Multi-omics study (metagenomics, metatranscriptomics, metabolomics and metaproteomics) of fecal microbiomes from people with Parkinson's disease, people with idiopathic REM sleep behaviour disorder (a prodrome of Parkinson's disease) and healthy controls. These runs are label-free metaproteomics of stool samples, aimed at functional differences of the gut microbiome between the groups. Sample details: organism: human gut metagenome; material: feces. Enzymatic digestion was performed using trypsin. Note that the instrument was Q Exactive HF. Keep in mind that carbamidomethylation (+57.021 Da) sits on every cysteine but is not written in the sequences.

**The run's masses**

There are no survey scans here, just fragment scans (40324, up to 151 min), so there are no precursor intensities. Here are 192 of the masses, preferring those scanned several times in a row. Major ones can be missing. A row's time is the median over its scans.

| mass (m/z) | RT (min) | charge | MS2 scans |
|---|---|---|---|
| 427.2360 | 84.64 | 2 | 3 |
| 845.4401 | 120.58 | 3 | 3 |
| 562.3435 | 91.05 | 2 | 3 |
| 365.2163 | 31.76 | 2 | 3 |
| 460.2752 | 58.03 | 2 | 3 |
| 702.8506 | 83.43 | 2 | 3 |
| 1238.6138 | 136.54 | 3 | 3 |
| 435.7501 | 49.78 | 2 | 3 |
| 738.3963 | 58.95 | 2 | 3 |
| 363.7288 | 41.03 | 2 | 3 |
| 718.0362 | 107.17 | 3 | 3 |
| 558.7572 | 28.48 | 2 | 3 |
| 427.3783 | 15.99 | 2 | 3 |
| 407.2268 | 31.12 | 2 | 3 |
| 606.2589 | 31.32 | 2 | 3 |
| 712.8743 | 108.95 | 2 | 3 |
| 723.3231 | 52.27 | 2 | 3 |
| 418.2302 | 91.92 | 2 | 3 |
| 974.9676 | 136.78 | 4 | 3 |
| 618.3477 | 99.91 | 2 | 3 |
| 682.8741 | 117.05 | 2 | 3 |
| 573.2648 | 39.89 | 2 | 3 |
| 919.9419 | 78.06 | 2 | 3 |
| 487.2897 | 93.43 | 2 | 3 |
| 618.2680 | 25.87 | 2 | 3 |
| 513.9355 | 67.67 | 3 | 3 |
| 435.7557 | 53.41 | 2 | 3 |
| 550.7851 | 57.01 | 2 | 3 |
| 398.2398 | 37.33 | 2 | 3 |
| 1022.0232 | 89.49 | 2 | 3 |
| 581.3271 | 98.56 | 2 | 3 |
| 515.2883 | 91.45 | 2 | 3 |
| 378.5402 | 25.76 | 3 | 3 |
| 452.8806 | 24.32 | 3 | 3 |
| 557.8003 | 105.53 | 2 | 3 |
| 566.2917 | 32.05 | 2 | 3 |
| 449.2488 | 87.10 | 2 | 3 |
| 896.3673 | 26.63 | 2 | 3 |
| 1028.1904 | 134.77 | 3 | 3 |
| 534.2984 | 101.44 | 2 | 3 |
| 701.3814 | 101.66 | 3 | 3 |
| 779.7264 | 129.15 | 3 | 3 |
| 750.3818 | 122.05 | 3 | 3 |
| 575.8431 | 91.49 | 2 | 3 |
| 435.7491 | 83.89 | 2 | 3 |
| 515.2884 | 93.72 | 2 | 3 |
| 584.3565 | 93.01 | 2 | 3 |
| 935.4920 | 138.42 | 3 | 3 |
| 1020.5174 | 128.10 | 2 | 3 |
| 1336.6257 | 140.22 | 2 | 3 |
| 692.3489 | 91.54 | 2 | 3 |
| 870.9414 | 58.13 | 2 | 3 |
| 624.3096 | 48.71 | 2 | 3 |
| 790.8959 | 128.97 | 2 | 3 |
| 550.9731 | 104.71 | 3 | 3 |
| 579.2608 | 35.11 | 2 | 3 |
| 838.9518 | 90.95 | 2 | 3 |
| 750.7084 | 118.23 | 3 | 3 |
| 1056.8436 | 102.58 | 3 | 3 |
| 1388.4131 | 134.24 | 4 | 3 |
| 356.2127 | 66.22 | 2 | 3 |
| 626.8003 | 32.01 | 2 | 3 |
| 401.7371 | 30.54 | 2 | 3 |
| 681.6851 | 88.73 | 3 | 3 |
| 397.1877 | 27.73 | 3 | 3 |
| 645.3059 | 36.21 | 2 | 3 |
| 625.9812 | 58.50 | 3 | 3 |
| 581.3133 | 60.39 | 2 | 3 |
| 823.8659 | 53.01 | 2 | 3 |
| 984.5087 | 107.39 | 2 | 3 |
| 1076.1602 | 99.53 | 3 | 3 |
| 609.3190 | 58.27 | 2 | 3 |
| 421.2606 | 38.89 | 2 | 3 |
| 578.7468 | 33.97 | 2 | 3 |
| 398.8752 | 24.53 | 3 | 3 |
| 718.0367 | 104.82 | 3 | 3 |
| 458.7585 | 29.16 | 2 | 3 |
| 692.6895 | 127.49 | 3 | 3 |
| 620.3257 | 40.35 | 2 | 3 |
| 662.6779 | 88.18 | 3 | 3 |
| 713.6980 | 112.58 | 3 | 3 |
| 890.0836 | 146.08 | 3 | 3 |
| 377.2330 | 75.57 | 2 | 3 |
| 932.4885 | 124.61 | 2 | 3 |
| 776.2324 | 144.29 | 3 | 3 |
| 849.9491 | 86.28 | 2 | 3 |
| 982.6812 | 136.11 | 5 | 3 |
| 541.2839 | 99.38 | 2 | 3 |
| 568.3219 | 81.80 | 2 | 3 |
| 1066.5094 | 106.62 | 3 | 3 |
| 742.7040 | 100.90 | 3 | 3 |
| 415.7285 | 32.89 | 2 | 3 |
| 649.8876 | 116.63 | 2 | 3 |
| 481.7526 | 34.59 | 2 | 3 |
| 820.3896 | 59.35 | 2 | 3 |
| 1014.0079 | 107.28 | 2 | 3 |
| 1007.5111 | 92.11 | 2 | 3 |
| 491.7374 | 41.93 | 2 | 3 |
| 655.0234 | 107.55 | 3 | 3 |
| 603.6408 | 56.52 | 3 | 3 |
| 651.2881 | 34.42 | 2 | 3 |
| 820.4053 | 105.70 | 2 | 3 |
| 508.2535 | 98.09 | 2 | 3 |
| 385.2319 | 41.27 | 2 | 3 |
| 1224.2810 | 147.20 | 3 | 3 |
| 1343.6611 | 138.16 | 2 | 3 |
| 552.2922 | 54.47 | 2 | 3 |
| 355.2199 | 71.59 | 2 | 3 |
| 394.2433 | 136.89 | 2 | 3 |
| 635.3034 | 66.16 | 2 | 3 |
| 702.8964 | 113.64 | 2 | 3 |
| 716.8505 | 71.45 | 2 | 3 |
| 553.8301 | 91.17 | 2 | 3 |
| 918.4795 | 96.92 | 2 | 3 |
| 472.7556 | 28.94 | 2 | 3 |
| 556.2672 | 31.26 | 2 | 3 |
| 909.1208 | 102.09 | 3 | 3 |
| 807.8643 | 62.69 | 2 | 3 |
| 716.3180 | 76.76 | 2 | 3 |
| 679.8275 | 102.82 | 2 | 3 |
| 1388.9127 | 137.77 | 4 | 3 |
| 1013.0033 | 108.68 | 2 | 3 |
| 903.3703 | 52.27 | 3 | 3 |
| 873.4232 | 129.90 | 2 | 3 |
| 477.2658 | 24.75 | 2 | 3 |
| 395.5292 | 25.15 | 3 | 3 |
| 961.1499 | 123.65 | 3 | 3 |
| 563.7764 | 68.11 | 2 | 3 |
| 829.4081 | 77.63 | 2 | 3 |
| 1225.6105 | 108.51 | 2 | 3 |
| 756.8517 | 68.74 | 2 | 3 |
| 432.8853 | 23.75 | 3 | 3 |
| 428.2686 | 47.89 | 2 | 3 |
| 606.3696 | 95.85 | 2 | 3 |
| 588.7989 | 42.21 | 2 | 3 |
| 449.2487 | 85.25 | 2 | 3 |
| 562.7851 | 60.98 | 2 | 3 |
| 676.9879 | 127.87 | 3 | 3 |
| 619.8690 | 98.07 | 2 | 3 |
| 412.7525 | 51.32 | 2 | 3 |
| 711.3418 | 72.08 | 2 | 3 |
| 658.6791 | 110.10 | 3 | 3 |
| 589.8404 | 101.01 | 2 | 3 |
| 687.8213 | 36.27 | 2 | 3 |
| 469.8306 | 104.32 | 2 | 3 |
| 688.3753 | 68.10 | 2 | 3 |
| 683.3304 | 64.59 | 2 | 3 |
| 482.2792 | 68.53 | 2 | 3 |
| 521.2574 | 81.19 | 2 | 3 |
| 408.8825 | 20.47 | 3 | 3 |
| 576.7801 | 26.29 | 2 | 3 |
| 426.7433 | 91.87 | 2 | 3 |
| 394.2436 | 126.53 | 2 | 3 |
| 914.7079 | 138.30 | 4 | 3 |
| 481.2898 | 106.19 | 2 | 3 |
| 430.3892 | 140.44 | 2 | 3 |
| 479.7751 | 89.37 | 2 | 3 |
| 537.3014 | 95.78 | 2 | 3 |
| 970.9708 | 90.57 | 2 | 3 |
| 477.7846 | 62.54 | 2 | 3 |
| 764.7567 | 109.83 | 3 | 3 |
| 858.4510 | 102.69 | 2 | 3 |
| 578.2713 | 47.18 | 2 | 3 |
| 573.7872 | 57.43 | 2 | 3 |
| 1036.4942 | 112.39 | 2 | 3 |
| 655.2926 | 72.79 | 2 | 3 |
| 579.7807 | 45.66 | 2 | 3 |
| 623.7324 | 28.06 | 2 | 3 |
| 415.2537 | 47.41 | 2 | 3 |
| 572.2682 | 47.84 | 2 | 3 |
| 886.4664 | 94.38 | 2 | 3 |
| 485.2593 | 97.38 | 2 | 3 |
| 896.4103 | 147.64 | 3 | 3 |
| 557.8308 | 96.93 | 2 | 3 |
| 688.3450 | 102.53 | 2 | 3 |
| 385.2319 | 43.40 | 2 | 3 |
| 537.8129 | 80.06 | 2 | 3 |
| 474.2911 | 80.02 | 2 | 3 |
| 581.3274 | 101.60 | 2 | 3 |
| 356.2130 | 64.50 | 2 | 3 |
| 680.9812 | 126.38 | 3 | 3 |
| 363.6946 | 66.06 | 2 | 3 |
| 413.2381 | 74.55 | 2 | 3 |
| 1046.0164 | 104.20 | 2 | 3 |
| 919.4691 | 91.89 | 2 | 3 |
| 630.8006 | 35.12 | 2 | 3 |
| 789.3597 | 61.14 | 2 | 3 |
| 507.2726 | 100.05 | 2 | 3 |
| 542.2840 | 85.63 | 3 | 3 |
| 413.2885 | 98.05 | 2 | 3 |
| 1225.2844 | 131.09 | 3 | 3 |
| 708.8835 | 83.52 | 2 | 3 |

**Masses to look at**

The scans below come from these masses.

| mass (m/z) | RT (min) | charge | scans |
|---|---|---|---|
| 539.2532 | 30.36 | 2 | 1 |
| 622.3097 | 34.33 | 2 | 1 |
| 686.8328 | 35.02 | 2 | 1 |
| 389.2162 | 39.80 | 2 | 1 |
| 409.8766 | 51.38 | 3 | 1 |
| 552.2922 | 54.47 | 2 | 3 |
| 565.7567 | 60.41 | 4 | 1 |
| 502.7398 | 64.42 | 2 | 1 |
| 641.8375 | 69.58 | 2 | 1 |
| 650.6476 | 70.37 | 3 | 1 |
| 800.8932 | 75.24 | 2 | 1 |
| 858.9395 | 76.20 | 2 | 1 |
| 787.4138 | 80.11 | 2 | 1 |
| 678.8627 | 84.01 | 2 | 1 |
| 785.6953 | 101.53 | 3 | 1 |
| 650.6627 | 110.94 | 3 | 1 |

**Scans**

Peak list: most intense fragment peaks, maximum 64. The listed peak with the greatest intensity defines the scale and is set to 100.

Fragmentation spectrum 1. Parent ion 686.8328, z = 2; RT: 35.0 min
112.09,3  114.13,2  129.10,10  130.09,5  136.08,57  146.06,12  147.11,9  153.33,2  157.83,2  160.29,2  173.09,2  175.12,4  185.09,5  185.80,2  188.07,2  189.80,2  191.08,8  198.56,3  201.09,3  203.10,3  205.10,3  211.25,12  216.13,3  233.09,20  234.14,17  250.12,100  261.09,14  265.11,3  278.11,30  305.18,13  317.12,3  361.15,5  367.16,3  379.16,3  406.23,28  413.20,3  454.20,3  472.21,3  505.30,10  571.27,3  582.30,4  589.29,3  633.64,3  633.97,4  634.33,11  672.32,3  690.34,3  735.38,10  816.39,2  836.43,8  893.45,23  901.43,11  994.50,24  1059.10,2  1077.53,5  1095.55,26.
Peptide matches:
#1 NYTTGTTEVTASK, firm, 99%
Peak annotations: 147.11 is y1; 234.14 is y2; 305.18 is y3; 406.23 is y4; 505.30 is y5; 735.38 is y7; 836.43 is y8; 893.45 is y9; 994.50 is y10; 1095.55 is y11; 278.11 is b2; 379.16 is b3; 129.10 is y1-H2O; 130.09 is y1-NH3; 216.13 is y2-H2O; 1077.53 is y11-H2O; 261.09 is b2-NH3; 361.15 is b3-H2O; 250.12 is a2; 173.09 is internal TA; 185.09 is internal TT-H2O; 203.10 is internal TT; 265.11 is internal YT; 136.08 is imm. Y

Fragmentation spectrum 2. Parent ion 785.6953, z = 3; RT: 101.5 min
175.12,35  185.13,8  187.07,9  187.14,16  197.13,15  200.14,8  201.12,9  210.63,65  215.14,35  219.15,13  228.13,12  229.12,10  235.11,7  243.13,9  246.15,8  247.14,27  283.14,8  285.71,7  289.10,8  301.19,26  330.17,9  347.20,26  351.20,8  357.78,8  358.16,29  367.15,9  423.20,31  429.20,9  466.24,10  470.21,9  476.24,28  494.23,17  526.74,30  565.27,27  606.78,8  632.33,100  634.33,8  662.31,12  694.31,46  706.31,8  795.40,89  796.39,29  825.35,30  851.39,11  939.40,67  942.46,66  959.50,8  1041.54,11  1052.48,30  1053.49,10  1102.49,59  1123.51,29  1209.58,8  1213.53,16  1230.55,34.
Peptide matches:
#1 ADVHAAEMNLAQCFYGVETAR selected as M+2, firm, 99%
Peak annotations: 175.12 is y1; 246.15 is y2; 347.20 is y3; 476.24 is y4; 632.33 is y6; 795.40 is y7; 942.46 is y8; 1102.49 is y9; 1230.55 is y10; 187.07 is b2; 423.20 is b4; 494.23 is b5; 565.27 is b6; 694.31 is b7; 825.35 is b8; 939.40 is b9; 470.21 is b9^2; 1052.48 is b10; 526.74 is b10^2; 1123.51 is b11; 706.31 is b13^2; 1213.53 is y10-NH3; 606.78 is y10-H2O^2; 466.24 is a5; 185.13 is internal LA; 200.14 is internal NL-CO; 201.12 is internal VE-CO; 228.13 is internal NL; 229.12 is internal VE; 289.10 is internal QC; 330.17 is internal VET; 1053.49 is b10 13C

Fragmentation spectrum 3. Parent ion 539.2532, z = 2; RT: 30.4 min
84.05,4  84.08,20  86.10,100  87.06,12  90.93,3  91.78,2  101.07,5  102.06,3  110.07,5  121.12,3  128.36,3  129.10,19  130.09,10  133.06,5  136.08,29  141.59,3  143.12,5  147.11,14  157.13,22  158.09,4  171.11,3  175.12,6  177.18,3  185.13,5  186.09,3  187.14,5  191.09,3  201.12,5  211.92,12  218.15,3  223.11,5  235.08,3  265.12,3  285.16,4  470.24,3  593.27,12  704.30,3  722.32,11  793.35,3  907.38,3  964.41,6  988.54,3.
Peptide matches:
#1 LGNAETEGMR, firm, 99%
Peak annotations: 175.12 is y1; 593.27 is y5; 722.32 is y6; 793.35 is y7; 907.38 is y8; 964.41 is y9; 171.11 is b2; 285.16 is b3; 158.09 is y1-NH3; 704.30 is y6-H2O; 143.12 is a2; 186.09 is internal NA; 84.05 is imm. E-H2O; 86.10 is imm. L/I; 87.06 is imm. N; 102.06 is imm. E

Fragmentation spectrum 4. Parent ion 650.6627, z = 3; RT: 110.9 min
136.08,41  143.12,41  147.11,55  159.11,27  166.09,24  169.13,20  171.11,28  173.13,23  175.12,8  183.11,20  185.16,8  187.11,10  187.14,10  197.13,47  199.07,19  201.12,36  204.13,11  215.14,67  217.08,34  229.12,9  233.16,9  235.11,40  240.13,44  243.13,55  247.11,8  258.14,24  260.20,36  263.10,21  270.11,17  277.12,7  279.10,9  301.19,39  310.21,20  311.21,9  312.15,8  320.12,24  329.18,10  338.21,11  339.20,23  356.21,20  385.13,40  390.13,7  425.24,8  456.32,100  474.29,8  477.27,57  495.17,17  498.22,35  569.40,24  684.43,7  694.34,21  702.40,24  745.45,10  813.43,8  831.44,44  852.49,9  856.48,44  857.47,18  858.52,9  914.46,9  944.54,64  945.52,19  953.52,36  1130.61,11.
Peptide matches:
#1 ELLSEYDFPGDDIPVIK, firm, 99%
Peak annotations: 147.11 is y1; 260.20 is y2; 456.32 is y4; 569.40 is y5; 684.43 is y6; 856.48 is y8; 953.52 is y9; 477.27 is y9^2; 243.13 is b2; 338.21 is b3-H2O; 425.24 is b4-H2O; 215.14 is a2; 270.11 is internal PGD; 310.21 is internal IPV; 385.13 is internal PGDD; 495.17 is internal SEYD; 498.22 is internal PGDDI; 136.08 is imm. Y

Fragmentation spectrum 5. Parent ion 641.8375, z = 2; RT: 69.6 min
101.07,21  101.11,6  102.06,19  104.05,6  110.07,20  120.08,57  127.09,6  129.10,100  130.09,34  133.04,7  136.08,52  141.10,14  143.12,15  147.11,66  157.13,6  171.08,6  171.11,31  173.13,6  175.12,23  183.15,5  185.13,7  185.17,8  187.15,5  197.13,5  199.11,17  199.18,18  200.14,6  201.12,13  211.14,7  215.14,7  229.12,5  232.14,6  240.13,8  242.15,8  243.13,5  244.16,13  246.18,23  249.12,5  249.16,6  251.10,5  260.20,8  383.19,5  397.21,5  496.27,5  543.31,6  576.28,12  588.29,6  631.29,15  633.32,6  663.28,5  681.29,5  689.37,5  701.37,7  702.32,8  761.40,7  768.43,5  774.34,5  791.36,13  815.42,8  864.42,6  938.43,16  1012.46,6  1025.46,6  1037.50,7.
Peptide matches:
#1 KEEQFEFVVK, firm, 99%
Peak annotations: 147.11 is y1; 246.18 is y2; 768.43 is y6; 791.36 is b6; 938.43 is b7; 1037.50 is b8; 129.10 is y1-H2O; 130.09 is y1-NH3; 240.13 is b2-H2O; 774.34 is b6-NH3; 101.11 is a1; 633.32 is p-NH3^2; 101.07 is imm. Q; 102.06 is imm. E; 120.08 is imm. F

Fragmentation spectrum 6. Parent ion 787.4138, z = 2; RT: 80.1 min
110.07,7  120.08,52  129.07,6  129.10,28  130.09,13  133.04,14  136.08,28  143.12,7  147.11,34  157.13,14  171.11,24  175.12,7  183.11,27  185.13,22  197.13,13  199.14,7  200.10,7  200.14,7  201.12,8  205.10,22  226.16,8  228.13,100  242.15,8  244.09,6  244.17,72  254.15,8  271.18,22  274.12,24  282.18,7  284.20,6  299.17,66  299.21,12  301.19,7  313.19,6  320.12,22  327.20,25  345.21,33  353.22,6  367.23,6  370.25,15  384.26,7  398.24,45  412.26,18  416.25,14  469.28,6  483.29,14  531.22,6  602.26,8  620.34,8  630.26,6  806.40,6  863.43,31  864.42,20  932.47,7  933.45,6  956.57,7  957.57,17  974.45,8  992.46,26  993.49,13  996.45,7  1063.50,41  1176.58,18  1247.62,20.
Peptide matches:
#1 GAVVALAEGGEGFATPK, firm, 99%
Peak annotations: 147.11 is y1; 244.17 is y2; 345.21 is y3; 416.25 is y4; 620.34 is y6; 806.40 is y8; 863.43 is y9; 992.46 is y10; 1063.50 is y11; 1176.58 is y12; 1247.62 is y13; 129.07 is b2; 228.13 is b3; 327.20 is b4; 398.24 is b5; 129.10 is y1-H2O; 130.09 is y1-NH3; 226.16 is y2-H2O; 974.45 is y10-H2O; 993.49 is b12-H2O; 200.14 is a3; 299.21 is a4; 370.25 is a5; 143.12 is internal AV-CO; 157.13 is internal AL-CO; 171.11 is internal AV; 185.13 is internal AL; 199.14 is internal VV; 205.10 is internal GF; 244.09 is internal EGG; 284.20 is internal VAL; 120.08 is imm. F; 864.42 is y9 13C

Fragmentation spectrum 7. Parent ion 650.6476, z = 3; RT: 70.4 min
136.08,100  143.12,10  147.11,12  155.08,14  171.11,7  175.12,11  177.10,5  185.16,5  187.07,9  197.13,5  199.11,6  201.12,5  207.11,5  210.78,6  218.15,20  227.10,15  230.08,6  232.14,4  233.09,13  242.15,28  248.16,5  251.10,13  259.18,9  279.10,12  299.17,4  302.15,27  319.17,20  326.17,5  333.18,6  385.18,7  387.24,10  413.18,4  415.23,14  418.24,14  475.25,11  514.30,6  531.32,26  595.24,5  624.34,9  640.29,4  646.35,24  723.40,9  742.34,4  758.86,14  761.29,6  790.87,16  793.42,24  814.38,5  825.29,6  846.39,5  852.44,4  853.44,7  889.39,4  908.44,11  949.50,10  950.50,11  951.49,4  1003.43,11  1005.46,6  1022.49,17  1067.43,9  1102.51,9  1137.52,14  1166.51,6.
Peptide matches:
#1 AGLQPGFLVNKDDM(ox)DDAK, firm, 99%
Peak annotations: 147.11 is y1; 218.15 is y2; 333.18 is y3; 595.24 is y5; 825.29 is y7; 1067.43 is y9; 640.29 is y11^2; 742.34 is y13^2; 790.87 is y14^2; 242.15 is b3; 201.12 is y2-NH3; 761.29 is y7-CH4SO; 889.39 is y8-CH4SO; 1003.43 is y9-CH4SO; 1102.51 is y10-CH4SO; 758.86 is y14-CH4SO^2

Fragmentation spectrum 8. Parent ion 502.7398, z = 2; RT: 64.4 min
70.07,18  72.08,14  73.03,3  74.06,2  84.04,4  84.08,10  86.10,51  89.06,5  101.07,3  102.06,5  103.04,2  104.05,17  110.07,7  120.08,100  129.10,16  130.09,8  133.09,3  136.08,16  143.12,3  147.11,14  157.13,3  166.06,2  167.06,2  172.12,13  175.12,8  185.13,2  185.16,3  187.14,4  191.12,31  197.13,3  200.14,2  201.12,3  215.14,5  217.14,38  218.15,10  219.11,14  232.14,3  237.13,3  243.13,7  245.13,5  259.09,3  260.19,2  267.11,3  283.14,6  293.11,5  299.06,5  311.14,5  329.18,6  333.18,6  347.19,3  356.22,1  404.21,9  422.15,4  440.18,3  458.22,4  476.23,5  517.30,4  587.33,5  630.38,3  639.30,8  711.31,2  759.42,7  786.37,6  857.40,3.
Peptide matches:
#1 FAFYEEAK, firm, 99%
Peak annotations: 147.11 is y1; 218.15 is y2; 347.19 is y3; 476.23 is y4; 639.30 is y5; 786.37 is y6; 857.40 is y7; 219.11 is b2; 129.10 is y1-H2O; 130.09 is y1-NH3; 200.14 is y2-H2O; 201.12 is y2-NH3; 329.18 is y3-H2O; 458.22 is y4-H2O; 191.12 is a2; 259.09 is internal EE; 283.14 is internal FY-CO; 293.11 is internal YE; 311.14 is internal FY; 422.15 is internal YEE; 440.18 is internal FYE; 84.04 is imm. E-H2O; 84.08 is imm. K-NH3; 102.06 is imm. E; 120.08 is imm. F; 136.08 is imm. Y

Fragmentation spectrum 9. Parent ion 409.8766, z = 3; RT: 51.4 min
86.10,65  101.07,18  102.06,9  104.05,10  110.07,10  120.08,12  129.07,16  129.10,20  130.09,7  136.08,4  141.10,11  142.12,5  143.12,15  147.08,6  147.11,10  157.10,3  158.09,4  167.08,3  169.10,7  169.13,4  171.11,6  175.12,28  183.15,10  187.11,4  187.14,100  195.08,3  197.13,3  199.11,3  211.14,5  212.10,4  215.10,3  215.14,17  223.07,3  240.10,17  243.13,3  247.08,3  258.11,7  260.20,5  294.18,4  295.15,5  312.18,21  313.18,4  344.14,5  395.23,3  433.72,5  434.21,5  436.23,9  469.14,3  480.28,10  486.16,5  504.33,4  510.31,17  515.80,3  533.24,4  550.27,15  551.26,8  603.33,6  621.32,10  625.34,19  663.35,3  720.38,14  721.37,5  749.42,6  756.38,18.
Peptide matches:
#1 TLEQMDVVHR, firm, 99%
Peak annotations: 175.12 is y1; 312.18 is y2; 510.31 is y4; 625.34 is y5; 313.18 is y5^2; 756.38 is y6; 215.14 is b2; 158.09 is y1-NH3; 295.15 is y2-NH3; 433.72 is y7-H2O^2; 434.21 is y7-NH3^2; 197.13 is b2-H2O; 187.14 is a2; 187.11 is internal DV-CO; 215.10 is internal DV; 240.10 is internal EQ-H2O; 243.13 is internal LE; 247.08 is internal MD; 258.11 is internal EQ; 86.10 is imm. L/I; 101.07 is imm. Q; 102.06 is imm. E; 104.05 is imm. M; 110.07 is imm. H

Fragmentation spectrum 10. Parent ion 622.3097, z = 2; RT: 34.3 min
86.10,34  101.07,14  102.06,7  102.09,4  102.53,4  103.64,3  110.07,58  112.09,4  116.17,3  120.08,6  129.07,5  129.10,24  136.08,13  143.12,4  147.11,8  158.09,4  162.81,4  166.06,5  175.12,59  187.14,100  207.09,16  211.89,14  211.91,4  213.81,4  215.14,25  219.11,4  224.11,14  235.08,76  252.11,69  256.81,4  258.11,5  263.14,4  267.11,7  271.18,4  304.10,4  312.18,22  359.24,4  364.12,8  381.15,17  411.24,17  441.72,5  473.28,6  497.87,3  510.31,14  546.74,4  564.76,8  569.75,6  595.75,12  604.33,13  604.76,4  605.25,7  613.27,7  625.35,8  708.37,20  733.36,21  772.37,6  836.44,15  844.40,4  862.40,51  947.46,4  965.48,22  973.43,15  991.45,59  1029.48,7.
Relative to scan 9, the neutral mass is about 16.00 Da heavier. The peaks in common include that scan's b2, y1, y2, y4 and y5. Shifted by that mass: that scan's y6 to 772.37.
Peptide matches:
#1 TLEQM(ox)DVVHR, firm, 99%
Peak annotations: 175.12 is y1; 312.18 is y2; 411.24 is y3; 510.31 is y4; 625.35 is y5; 772.37 is y6; 1029.48 is y8; 215.14 is b2; 158.09 is y1-NH3; 708.37 is y6-CH4SO; 836.44 is y7-CH4SO; 441.72 is y7-H2O^2; 965.48 is y8-CH4SO; 187.14 is a2; 86.10 is imm. L/I; 101.07 is imm. Q; 102.06 is imm. E; 110.07 is imm. H; 112.09 is imm. R-NH3

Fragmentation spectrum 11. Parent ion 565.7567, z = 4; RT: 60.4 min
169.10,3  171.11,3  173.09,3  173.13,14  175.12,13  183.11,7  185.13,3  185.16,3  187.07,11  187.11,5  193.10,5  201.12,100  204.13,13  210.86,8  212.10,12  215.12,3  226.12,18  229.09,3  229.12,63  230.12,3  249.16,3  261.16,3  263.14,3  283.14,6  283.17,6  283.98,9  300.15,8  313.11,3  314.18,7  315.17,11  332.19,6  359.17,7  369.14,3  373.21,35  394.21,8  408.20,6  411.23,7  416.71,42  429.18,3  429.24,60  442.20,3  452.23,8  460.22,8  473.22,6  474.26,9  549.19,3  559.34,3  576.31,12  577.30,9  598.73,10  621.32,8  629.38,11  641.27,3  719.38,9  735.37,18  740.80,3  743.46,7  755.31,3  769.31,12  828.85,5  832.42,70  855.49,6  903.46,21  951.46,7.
Peptide matches:
#1 VTGCNTEHHCIGGGGFFPQGK, good, 90%
Peak annotations: 204.13 is y2; 332.19 is y3; 429.24 is y4; 215.12 is y4^2; 576.31 is y5; 951.46 is y10; 201.12 is b2; 598.73 is b10^2; 740.80 is b14^2; 769.31 is b15^2; 187.11 is y2-NH3; 314.18 is y3-H2O; 315.17 is y3-NH3; 411.23 is y4-H2O; 183.11 is b2-H2O; 173.13 is a2; 229.09 is internal GGGG; 283.14 is internal PQG

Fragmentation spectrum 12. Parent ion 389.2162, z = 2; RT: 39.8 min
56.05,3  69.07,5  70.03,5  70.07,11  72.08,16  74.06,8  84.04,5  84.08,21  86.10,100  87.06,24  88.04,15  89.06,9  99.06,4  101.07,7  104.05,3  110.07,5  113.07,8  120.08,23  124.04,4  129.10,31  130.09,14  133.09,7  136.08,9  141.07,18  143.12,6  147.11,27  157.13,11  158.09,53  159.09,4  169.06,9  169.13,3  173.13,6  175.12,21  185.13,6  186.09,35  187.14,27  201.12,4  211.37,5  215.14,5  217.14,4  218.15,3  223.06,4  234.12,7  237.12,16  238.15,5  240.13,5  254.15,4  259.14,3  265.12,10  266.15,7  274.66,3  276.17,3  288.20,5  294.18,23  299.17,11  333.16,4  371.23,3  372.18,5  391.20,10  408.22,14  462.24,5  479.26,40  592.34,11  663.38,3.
Peptide matches:
#1 NAIANFK, firm, 99%
Peak annotations: 147.11 is y1; 294.18 is y2; 408.22 is y3; 479.26 is y4; 240.13 is y4^2; 592.34 is y5; 663.38 is y6; 186.09 is b2; 299.17 is b3; 129.10 is y1-H2O; 130.09 is y1-NH3; 276.17 is y2-H2O; 391.20 is y3-NH3; 462.24 is y4-NH3; 169.06 is b2-NH3; 87.06 is a1; 158.09 is a2; 157.13 is internal AI-CO; 185.13 is internal AI; 333.16 is internal ANF; 84.08 is imm. K-NH3; 86.10 is imm. L/I; 120.08 is imm. F; 159.09 is a2 13C

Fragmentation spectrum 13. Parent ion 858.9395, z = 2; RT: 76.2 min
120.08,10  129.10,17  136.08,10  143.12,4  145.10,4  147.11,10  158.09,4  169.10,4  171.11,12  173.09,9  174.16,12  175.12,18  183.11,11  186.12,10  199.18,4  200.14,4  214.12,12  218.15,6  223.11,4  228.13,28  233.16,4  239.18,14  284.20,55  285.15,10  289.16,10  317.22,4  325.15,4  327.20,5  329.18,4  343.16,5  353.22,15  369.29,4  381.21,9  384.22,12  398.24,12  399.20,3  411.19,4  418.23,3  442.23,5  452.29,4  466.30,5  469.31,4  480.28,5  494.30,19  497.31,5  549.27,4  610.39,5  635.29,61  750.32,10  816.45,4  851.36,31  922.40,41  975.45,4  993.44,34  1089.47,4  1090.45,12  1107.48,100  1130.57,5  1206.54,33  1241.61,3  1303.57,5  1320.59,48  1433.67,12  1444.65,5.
Peptide matches:
#1 IGIINVNAATDSCVNR, firm, 99%
Peak annotations: 175.12 is y1; 289.16 is y2; 635.29 is y5; 750.32 is y6; 851.36 is y7; 922.40 is y8; 993.44 is y9; 1107.48 is y10; 1206.54 is y11; 1320.59 is y12; 1433.67 is y13; 171.11 is b2; 284.20 is b3; 610.39 is b6; 158.09 is y1-NH3; 1089.47 is y10-H2O; 1090.45 is y10-NH3; 1303.57 is y12-NH3; 494.30 is b5-NH3; 143.12 is a2; 145.10 is internal AT-CO; 173.09 is internal AT; 186.12 is internal NV-CO; 200.14 is internal IN-CO; 214.12 is internal NV; 228.13 is internal IN; 285.15 is internal VNA; 327.20 is internal INV; 398.24 is internal GIIN; 399.20 is internal NVNA

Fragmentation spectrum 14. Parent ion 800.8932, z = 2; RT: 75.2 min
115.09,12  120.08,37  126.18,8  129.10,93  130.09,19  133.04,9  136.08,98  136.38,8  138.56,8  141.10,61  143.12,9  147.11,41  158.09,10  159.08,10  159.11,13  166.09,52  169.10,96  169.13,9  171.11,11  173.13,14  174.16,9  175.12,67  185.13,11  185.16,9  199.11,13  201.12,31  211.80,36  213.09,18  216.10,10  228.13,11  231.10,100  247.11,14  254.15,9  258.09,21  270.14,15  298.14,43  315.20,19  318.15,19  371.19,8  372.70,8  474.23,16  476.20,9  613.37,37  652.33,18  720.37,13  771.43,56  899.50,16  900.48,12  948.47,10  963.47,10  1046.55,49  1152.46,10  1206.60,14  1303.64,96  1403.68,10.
Peptide matches:
#1 PAEPCFQGTPELVR, firm, 99%
Peak annotations: 175.12 is y1; 613.37 is y5; 771.43 is y7; 899.50 is y8; 1046.55 is y9; 1206.60 is y10; 1303.64 is y11; 652.33 is y11^2; 169.10 is b2; 298.14 is b3; 158.09 is y1-NH3; 141.10 is a2; 270.14 is a3; 159.08 is internal GT; 171.11 is internal TP-CO; 199.11 is internal TP; 258.09 is internal PC; 120.08 is imm. F; 133.04 is imm. C(cam)

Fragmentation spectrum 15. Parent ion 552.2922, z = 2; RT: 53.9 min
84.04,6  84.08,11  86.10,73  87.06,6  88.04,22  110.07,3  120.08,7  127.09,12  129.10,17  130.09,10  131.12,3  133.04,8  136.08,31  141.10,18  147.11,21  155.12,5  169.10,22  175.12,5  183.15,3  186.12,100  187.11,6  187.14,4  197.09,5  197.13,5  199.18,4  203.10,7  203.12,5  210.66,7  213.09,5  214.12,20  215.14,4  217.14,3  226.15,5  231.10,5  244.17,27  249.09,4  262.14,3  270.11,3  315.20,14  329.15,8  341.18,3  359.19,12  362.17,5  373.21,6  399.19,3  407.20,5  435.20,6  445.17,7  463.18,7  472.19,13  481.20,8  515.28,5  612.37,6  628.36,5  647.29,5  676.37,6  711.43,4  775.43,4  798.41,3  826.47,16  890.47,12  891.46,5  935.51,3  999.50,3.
Peptide matches:
#1 NVDVTM(ox)IAPK, firm, 99%
Peak annotations: 147.11 is y1; 244.17 is y2; 315.20 is y3; 676.37 is y6; 775.43 is y7; 890.47 is y8; 214.12 is b2; 329.15 is b3; 129.10 is y1-H2O; 130.09 is y1-NH3; 226.15 is y2-H2O; 612.37 is y6-CH4SO; 711.43 is y7-CH4SO; 826.47 is y8-CH4SO; 197.09 is b2-NH3; 87.06 is a1; 186.12 is a2; 141.10 is internal AP-CO; 169.10 is internal AP; 249.09 is internal TM(ox); 362.17 is internal TM(ox)I; 463.18 is internal DVTM(ox); 84.08 is imm. K-NH3; 86.10 is imm. L/I; 88.04 is imm. D; 891.46 is y8 13C

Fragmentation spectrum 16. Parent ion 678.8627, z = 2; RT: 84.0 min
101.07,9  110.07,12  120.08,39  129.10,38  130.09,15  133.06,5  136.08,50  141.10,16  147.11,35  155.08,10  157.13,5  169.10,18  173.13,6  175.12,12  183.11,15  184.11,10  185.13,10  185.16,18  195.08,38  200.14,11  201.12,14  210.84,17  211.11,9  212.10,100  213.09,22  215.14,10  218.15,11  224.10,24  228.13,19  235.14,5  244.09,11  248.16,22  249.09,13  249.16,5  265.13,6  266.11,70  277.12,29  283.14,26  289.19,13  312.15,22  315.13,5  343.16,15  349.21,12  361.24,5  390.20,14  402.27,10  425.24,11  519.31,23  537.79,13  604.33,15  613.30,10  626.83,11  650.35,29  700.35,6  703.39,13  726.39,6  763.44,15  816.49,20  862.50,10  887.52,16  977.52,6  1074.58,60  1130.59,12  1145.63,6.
Peptide matches:
#1 NPAPDVIMGLTTK, firm, 99%
Peak annotations: 147.11 is y1; 248.16 is y2; 349.21 is y3; 519.31 is y5; 650.35 is y6; 763.44 is y7; 862.50 is y8; 977.52 is y9; 1074.58 is y10; 537.79 is y10^2; 1145.63 is y11; 212.10 is b2; 283.14 is b3; 129.10 is y1-H2O; 130.09 is y1-NH3; 195.08 is b2-NH3; 265.13 is b3-H2O; 266.11 is b3-NH3; 184.11 is a2; 141.10 is internal PA-CO; 169.10 is internal PA; 213.09 is internal PD; 215.14 is internal LT; 312.15 is internal PDV; 425.24 is internal PDVI; 613.30 is internal PDVIMG

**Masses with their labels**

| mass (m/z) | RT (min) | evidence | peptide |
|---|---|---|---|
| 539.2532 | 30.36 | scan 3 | LGNAETEGMR |
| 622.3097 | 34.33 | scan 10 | TLEQM(ox)DVVHR |
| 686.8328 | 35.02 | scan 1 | NYTTGTTEVTASK |
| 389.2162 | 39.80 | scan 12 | NAIANFK |
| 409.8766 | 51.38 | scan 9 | TLEQMDVVHR |
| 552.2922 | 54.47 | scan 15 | NVDVTM(ox)IAPK |
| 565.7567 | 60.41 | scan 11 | VTGCNTEHHCIGGGGFFPQGK |
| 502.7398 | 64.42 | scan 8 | FAFYEEAK |
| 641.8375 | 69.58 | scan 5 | KEEQFEFVVK |
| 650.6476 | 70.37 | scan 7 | AGLQPGFLVNKDDM(ox)DDAK |
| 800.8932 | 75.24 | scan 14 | PAEPCFQGTPELVR |
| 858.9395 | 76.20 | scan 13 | IGIINVNAATDSCVNR |
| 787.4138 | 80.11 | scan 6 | GAVVALAEGGEGFATPK |
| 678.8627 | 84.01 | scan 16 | NPAPDVIMGLTTK |
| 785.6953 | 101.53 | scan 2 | ADVHAAEMNLAQCFYGVETAR selected as M+2 |
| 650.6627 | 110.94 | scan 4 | ELLSEYDFPGDDIPVIK |